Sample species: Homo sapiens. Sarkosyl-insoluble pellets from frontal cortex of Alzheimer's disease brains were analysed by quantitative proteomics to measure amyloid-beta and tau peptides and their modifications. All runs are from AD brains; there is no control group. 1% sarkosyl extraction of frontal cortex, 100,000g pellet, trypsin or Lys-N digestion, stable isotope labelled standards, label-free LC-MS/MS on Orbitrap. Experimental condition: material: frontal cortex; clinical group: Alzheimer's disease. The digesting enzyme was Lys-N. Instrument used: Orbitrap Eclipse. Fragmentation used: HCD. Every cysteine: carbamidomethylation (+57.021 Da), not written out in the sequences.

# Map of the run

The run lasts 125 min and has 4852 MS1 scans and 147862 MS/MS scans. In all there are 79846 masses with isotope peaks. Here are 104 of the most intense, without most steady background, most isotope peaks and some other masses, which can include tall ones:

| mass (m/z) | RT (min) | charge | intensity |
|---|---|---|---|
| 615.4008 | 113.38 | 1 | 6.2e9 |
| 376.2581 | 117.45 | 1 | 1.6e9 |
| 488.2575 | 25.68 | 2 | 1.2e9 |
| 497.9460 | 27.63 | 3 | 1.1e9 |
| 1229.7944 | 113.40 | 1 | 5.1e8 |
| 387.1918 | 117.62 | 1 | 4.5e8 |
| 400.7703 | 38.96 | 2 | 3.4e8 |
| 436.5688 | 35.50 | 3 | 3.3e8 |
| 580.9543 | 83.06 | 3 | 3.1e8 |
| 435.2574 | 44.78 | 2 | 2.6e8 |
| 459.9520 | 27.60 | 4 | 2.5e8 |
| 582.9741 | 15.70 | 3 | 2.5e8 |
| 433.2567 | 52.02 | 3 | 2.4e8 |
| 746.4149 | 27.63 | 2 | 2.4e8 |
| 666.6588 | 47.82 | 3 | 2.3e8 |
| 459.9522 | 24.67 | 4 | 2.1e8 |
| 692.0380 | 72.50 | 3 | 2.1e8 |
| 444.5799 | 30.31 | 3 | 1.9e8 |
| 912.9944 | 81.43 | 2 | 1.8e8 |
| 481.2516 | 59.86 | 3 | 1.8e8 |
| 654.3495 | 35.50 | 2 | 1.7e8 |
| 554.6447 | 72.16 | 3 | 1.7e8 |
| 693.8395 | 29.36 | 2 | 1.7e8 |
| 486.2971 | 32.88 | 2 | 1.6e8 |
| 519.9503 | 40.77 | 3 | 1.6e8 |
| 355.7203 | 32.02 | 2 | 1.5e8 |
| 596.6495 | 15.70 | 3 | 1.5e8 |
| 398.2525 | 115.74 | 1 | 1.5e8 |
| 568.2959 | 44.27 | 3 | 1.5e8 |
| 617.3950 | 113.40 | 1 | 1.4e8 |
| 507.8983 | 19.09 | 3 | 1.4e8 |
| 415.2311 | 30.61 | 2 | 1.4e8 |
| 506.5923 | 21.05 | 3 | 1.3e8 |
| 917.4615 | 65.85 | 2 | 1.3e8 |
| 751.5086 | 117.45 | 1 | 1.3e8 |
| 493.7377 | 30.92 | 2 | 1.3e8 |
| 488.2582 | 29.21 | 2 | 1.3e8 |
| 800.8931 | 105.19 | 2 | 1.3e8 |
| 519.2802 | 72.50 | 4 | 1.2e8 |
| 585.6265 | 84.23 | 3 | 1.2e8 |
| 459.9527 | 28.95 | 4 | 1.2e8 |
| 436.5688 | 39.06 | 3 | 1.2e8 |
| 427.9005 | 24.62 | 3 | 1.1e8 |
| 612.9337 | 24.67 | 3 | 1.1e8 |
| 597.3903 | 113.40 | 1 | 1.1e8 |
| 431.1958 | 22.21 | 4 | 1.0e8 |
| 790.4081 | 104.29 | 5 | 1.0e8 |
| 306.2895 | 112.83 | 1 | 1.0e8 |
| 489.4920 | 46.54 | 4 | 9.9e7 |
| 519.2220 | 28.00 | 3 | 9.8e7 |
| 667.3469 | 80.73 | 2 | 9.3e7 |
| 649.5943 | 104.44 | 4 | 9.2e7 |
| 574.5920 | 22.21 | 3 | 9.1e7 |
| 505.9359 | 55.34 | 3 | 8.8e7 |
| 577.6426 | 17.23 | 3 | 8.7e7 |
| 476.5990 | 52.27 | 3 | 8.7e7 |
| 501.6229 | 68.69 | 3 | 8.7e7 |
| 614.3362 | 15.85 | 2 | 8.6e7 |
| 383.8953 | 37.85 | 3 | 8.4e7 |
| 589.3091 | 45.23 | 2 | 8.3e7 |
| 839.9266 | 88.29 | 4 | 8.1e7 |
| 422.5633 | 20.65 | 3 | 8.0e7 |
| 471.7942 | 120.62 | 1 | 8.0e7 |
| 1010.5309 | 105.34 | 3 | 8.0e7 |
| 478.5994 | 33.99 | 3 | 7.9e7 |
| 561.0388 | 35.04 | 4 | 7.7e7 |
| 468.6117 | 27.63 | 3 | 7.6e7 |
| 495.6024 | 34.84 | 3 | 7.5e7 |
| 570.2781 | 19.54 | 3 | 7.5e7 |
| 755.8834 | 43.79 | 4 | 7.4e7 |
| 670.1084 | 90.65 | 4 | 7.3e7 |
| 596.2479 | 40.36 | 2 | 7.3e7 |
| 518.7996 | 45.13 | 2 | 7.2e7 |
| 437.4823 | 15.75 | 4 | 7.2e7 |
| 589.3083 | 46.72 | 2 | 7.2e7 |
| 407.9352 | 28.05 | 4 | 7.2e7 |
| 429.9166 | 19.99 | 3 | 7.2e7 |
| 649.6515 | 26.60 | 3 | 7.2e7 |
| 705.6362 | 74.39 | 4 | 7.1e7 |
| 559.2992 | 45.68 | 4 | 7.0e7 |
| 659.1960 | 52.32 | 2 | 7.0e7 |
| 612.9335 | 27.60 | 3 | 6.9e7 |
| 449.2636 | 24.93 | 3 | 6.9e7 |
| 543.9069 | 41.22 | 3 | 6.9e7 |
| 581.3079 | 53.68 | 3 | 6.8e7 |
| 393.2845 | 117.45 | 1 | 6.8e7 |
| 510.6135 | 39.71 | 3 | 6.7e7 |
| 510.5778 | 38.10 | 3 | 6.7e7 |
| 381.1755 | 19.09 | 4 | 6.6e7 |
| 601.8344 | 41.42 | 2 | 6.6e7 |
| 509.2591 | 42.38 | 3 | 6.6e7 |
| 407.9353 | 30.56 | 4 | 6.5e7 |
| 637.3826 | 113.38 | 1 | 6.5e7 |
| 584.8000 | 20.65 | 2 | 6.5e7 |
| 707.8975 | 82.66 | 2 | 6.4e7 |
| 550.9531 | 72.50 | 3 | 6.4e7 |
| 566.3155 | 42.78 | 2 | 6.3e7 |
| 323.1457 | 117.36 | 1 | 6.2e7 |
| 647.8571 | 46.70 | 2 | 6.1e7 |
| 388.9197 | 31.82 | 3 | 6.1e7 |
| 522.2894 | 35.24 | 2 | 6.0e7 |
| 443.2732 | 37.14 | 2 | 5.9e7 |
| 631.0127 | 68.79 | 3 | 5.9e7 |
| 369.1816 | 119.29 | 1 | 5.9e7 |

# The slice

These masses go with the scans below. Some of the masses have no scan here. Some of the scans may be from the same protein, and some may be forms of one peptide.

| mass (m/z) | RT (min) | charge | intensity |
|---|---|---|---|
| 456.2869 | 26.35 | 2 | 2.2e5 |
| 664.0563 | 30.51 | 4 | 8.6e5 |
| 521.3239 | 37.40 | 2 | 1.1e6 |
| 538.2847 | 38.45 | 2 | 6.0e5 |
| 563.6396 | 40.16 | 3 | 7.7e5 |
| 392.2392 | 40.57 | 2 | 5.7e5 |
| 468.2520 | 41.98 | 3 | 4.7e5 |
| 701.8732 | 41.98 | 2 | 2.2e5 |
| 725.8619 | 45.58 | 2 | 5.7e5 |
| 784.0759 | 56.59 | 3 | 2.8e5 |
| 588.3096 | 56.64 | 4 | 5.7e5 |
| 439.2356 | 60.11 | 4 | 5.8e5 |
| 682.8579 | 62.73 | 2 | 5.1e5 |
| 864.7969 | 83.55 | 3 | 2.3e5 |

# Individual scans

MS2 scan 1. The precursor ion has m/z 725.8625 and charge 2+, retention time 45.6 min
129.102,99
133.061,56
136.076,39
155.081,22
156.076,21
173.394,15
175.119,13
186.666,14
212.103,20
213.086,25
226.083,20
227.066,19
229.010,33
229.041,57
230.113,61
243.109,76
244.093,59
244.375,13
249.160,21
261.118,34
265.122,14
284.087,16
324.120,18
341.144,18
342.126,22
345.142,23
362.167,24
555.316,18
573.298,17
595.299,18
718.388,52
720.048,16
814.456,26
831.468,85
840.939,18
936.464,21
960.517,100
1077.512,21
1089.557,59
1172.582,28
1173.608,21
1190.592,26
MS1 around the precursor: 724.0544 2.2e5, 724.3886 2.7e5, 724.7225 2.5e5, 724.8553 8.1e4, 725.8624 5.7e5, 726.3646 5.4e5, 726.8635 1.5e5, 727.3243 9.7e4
Putative IDs:
1) KAVQQYLEETQN (confidence 99%)
What each peak is: {"y1": 133.061, "imm(Y)": 136.076, "internal-TQ-H2O": 212.103, "internal-TQ": 230.113, "y2-H2O": 243.109, "y2-NH3": 244.093, "y2": 261.118, "y3-NH3": 345.142, "y3": 362.167, "b5": 555.316, "b6": 718.388, "b7-NH3": 814.456, "b7": 831.468, "b8": 960.517, "b9": 1089.557, "b10-H2O": 1172.582, "b10": 1190.592}

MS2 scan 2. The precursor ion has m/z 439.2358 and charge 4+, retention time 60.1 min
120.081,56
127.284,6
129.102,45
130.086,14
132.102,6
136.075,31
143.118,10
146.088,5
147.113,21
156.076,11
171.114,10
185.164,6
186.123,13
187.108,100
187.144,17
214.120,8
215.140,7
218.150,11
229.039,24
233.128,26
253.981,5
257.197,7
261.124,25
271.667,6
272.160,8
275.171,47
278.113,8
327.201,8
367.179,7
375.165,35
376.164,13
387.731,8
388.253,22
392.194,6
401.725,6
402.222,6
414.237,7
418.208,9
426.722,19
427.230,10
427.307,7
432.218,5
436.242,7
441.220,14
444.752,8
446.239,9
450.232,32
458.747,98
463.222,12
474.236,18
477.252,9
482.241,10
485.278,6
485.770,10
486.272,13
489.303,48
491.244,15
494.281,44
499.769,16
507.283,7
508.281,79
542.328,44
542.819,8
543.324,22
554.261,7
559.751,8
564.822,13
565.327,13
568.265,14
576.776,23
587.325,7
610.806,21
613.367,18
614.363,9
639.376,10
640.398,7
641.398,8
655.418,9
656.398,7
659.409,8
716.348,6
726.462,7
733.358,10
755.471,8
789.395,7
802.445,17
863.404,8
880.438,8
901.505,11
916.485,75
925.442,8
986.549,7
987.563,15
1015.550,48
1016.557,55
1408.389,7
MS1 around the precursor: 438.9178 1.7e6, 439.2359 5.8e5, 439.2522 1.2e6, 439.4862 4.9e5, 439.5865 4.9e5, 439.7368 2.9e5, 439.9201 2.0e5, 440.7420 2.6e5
Putative IDs:
1) KDREGFFTNGLTLGAK (confidence 99%)
What each peak is: {"imm(F)": 120.081, "y1-H2O": 129.102, "y1-NH3": 130.086, "y1": 147.113, "y2": 218.150, "y3": 275.171, "b6 2+": 367.179, "y4": 388.253, "b8-H2O 2+": 482.241, "y5": 489.303, "b8 2+": 491.244, "b10-NH3 2+": 568.265, "b10 2+": 576.776, "y7-H2O": 641.398, "y7": 659.409, "b6": 733.358, "b7-NH3": 863.404, "b7": 880.438}
Likely co-fragmented peptide: KKGLDPYNVLAP (3+), giving y2 187.108, b2 257.197, b5 542.328, b7 802.445, b8 916.485, b9 1015.550

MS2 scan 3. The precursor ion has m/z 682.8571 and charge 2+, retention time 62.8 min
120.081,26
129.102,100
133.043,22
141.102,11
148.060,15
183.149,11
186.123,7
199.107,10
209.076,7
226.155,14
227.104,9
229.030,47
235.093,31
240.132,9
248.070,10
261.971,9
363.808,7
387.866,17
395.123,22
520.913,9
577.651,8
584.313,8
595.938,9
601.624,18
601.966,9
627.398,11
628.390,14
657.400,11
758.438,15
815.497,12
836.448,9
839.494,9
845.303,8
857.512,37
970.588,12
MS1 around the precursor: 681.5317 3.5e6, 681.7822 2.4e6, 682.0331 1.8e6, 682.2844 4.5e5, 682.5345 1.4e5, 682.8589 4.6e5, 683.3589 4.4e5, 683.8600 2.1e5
Putative IDs:
1) KITNSLTVLCSE (confidence 99%)
What each peak is: {"imm(C(cam))": 133.043, "y1": 148.060, "y2": 235.093, "y3": 395.123, "b6": 657.400, "b7": 758.438, "b8-H2O": 839.494, "b8": 857.512, "b9": 970.588}

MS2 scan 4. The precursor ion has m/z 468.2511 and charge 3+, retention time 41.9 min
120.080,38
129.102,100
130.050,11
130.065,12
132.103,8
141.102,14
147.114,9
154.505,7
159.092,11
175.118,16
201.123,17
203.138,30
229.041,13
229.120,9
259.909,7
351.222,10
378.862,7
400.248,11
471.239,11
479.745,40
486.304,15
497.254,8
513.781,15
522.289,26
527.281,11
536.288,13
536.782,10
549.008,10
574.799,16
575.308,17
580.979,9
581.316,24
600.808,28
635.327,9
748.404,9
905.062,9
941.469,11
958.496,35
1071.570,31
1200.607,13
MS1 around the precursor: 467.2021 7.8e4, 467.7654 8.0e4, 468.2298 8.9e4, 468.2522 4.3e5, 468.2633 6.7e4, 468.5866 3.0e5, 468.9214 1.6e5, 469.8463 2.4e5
Putative IDs:
1) KKLQEESDLELA (confidence 90%)
What each peak is: {"b2 2+": 129.102, "internal-DL-CO": 201.123, "y2": 203.138, "internal-DL": 229.120, "b8 2+": 479.745, "b9-H2O 2+": 527.281, "b9 2+": 536.288, "b10 2+": 600.808, "b9": 1071.570, "b10": 1200.607}

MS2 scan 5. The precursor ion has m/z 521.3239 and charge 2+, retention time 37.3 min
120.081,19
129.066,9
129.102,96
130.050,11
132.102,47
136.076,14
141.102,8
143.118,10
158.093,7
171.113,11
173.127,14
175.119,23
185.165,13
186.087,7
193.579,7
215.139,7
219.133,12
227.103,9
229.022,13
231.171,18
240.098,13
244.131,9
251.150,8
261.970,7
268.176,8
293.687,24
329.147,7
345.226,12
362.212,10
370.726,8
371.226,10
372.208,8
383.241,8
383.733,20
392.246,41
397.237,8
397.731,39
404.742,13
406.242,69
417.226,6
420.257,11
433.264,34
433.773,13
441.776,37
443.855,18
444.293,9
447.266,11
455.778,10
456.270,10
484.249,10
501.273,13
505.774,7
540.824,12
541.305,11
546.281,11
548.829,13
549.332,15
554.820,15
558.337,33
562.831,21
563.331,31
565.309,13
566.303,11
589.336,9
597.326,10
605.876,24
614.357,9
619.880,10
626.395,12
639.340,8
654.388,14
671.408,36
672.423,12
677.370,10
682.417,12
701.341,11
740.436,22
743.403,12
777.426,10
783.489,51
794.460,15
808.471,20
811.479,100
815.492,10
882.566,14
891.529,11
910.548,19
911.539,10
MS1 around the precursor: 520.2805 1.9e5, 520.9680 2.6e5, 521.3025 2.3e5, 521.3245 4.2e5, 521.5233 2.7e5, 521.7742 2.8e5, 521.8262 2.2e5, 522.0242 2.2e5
Putative IDs:
1) KRLVENAVL (confidence 70%)
2) none of these (confidence 30%)
What each peak is: {"y1": 132.102, "y2": 231.171, "b2-NH3": 268.176, "b6-NH3 2+": 362.212, "b6 2+": 370.726, "b7-H2O 2+": 397.237, "b7-NH3 2+": 397.731, "b7 2+": 406.242, "b8-NH3 2+": 447.266, "b8 2+": 455.778, "b5": 626.395, "b6": 740.436, "a7": 783.489, "b7-NH3": 794.460, "b7": 811.479, "b8": 910.548}
Likely co-fragmented peptide: KRSELEEQQM[+15.9949]HLNVGLR (4+), giving y1 175.119, y3 345.226, y4 444.293, y5 558.337, b6 743.403

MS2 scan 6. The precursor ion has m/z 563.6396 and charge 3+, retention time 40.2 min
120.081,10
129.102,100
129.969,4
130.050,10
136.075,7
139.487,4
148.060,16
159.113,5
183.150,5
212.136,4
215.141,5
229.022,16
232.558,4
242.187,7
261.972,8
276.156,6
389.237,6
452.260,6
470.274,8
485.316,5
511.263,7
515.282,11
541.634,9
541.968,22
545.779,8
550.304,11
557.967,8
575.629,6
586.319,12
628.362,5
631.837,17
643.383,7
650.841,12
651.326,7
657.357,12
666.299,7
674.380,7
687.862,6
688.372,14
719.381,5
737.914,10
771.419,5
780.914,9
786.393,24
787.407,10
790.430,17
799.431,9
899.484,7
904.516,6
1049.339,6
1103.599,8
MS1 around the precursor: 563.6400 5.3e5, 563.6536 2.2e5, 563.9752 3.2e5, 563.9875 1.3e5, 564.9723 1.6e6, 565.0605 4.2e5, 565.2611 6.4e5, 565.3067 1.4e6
Putative IDs:
1) KSVEAAAELSAKDLKE (confidence 99%)
What each peak is: {"y1-H2O": 130.050, "y1": 148.060, "y2": 276.156, "y3": 389.237, "y8 2+": 452.260, "b5": 515.282, "parent-NH3 3+": 557.967, "b6": 586.319, "b13 2+": 650.841, "b7": 657.357, "y13 2+": 687.862, "y15 2+": 780.914, "b8": 786.393, "y7": 790.430, "b9": 899.484, "y10": 1103.599}

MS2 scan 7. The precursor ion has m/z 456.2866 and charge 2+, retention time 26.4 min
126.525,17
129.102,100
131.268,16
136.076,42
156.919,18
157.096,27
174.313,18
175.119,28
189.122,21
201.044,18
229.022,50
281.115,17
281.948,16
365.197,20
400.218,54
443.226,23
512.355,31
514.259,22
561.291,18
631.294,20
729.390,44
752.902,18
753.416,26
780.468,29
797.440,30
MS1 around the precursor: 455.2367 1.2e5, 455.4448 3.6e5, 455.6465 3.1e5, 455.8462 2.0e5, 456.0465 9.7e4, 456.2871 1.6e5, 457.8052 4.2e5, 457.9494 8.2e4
Putative IDs:
1) KKGVVPGGGL (confidence 80%)
2) none of these (confidence 20%)
What each peak is: {"y2": 189.122, "y5": 400.218, "b5": 512.355, "b9": 780.468}

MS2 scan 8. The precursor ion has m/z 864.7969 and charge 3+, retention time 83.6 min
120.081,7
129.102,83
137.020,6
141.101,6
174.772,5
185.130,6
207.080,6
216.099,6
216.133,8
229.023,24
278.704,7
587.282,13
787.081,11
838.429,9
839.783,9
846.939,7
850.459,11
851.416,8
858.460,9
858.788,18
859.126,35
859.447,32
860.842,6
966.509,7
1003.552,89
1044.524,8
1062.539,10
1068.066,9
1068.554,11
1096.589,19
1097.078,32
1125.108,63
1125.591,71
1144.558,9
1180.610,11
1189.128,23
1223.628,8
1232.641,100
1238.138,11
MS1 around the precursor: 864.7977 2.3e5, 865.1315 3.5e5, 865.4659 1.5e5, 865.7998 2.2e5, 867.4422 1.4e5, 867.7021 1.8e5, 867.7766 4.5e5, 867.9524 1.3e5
Putative IDs:
1) KSQGGEPTYNVAVGRAGRVLVFVMG (confidence 90%)
What each peak is: {"imm(F)": 120.081, "y2": 207.080, "internal-SQ": 216.099, "b2": 216.133, "b6": 587.282, "parent-H2O 3+": 858.788, "parent-NH3 3+": 859.126, "y19 2+": 1003.552, "y20 2+": 1068.066, "y21 2+": 1096.589, "y22 2+": 1125.108, "y23-NH3 2+": 1180.610, "y23 2+": 1189.128, "y24-H2O 2+": 1223.628, "y24 2+": 1232.641}

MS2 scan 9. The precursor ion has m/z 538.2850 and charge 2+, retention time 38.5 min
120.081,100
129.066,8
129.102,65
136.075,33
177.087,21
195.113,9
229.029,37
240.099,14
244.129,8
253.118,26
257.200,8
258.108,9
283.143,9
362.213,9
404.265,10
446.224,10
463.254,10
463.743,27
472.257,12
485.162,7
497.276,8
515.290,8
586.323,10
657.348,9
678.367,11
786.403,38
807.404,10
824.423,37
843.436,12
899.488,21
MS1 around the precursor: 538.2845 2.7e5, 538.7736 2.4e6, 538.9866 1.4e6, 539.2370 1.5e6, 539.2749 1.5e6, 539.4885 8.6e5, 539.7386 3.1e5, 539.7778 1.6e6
Relative to scan 6, this peptide measures about 613.34 Da lighter. Recurring here: that scan's b5, b6, b7, b8 and b9. Shifted by that mass: scan 6's y7 to 177.087 (y2 here).
Putative IDs:
1) KSVEAAAELSA (confidence 99%)
What each peak is: {"y2": 177.087, "b5-H2O": 497.276, "b5": 515.290, "b6": 586.323, "b7": 657.348, "b8": 786.403, "b9": 899.488}

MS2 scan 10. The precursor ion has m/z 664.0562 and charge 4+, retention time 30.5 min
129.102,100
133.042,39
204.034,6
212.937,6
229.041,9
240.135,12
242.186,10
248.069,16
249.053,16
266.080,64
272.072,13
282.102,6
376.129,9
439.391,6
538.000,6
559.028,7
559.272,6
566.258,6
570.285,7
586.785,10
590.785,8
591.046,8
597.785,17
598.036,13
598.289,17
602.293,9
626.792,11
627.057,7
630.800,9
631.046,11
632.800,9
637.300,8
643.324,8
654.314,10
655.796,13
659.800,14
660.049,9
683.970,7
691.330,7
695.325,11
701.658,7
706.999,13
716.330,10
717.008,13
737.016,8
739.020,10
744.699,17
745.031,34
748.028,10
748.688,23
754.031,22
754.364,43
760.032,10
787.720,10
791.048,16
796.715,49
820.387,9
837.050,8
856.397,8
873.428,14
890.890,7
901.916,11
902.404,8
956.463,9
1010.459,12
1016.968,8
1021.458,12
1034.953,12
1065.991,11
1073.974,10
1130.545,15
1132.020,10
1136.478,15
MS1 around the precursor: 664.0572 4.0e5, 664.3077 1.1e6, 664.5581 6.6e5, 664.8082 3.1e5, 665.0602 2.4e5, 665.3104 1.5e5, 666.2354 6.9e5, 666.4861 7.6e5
Putative IDs:
1) KLNTEGTEKGNCGKDGDRWIQCS (confidence 90%)
What each peak is: {"imm(C(cam))": 133.042, "b2": 242.186, "y2-H2O": 248.069, "y2": 266.080, "y3-H2O": 376.129, "b18 3+": 654.314, "parent-NH3 4+": 659.800, "parent-NH3 4+ isotope": 660.049, "b13 2+": 695.325, "b19 3+": 716.330, "b20 3+": 754.031, "b20 3+ isotope": 754.364, "b21 3+": 796.715, "b8-NH3": 856.397, "b8": 873.428, "y15 2+": 890.890, "y8": 1021.458, "b20 2+": 1130.545, "y9": 1136.478}

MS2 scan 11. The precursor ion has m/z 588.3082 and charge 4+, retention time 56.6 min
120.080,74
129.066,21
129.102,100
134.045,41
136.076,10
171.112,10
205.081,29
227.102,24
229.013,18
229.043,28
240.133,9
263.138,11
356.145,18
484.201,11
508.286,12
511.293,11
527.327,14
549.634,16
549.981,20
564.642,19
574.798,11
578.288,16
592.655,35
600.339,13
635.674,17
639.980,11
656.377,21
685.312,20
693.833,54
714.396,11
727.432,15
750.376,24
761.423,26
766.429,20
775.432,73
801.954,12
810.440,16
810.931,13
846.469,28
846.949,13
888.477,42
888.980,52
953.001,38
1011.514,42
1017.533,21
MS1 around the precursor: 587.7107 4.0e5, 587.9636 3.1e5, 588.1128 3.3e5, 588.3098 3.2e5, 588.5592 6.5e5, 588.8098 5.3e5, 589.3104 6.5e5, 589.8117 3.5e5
Putative IDs:
1) KRLEEPEEPKVLTPEEQLAD (confidence 90%)
What each peak is: {"y1": 134.045, "y2": 205.081, "internal-EEP": 356.145, "internal-PEEQ": 484.201, "b4": 527.327, "b14 3+": 549.634, "b15 3+": 592.655, "b16 3+": 635.674, "b5": 656.377, "b13-H2O 2+": 766.429, "b13 2+": 775.432, "b15 2+": 888.477, "b15 2+ isotope": 888.980, "b16 2+": 953.001, "b8": 1011.514}

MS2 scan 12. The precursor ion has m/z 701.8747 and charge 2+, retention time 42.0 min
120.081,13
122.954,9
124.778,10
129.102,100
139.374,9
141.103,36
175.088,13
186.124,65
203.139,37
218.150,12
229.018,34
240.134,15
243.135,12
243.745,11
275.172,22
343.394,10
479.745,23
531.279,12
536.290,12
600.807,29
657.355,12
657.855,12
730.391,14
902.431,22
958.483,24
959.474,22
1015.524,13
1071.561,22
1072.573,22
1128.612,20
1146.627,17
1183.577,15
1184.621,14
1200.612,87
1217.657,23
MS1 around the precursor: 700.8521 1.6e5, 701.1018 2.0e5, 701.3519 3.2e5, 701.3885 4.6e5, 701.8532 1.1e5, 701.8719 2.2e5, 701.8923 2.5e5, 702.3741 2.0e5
The same neutral mass as scan 4, at another charge and at about the same time. Shared peaks include scan 4's b8 2+, b9, b9 2+, b10, b10 2+ and y2.
Putative IDs:
1) KKLQEESDLELA (confidence 90%)
What each peak is: {"y2": 203.139, "b8 2+": 479.745, "b9 2+": 536.290, "b10 2+": 600.807, "b11 2+": 657.355, "b11 2+ isotope": 657.855, "b8": 958.483, "b9": 1071.561, "b9 isotope": 1072.573, "b10-NH3": 1183.577, "b10": 1200.612}

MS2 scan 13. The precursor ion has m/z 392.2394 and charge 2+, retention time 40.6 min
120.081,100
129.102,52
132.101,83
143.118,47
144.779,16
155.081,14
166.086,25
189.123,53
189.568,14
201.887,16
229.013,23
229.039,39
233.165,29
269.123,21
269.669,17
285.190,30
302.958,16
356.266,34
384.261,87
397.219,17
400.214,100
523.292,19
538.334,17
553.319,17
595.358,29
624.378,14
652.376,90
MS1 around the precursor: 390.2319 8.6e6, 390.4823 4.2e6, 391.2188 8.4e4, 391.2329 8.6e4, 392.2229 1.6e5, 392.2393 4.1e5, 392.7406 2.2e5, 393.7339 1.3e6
Putative IDs:
1) KGVVPGGGL (confidence 99%)
What each peak is: {"y1": 132.101, "internal-PG": 155.081, "y2": 189.123, "internal-PGGG": 269.123, "b6 2+": 269.669, "b3": 285.190, "a4": 356.266, "b4": 384.261, "y5": 400.214, "b6": 538.334, "b7": 595.358, "a8": 624.378, "b8": 652.376}

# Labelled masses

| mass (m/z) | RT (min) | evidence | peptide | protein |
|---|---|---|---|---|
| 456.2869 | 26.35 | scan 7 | KKGVVPGGGL (uncertain) | EIF3J, if the peptide is right |
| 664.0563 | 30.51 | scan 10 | KLNTEGTEKGNCGKDGDRWIQCS | ADAM23 |
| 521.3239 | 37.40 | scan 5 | KRLVENAVL (uncertain) | AKAP7, if the peptide is right |
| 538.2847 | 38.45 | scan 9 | KSVEAAAELSA | PTMS |
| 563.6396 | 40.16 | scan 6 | KSVEAAAELSAKDLKE | PTMS |
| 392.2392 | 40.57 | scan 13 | KGVVPGGGL | EIF3J |
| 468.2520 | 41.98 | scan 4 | KKLQEESDLELA | EIF3J |
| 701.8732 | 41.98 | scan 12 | KKLQEESDLELA | EIF3J |
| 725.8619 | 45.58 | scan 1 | KAVQQYLEETQN | AKAP7 |
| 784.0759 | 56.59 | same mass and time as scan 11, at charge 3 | KRLEEPEEPKVLTPEEQLAD | EIF3J |
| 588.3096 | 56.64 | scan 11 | KRLEEPEEPKVLTPEEQLAD | EIF3J |
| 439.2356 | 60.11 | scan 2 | KDREGFFTNGLTLGAK | PFN2 |
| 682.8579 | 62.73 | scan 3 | KITNSLTVLCSE | EIF3J |
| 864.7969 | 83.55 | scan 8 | KSQGGEPTYNVAVGRAGRVLVFVMG | PFN2 |

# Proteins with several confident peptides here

- Scans 2 and 8: 2 peptides of Profilin-2 (PFN2, P35080). These scans cover residues 54-69 and 91-115 of its 140 residues.
- Scans 3, 4, 11, 12 and 13: 4 peptides of Eukaryotic translation initiation factor 3 subunit J (EIF3J, O75822). These scans cover residues 97-116, 121-132, 198-209 and 224-232 of its 258 residues. Scan 7 may belong here too.
- Scans 6 and 9: 2 peptides of Parathymosin (PTMS, P20962). These scans cover residues 4-19 of its 102 residues.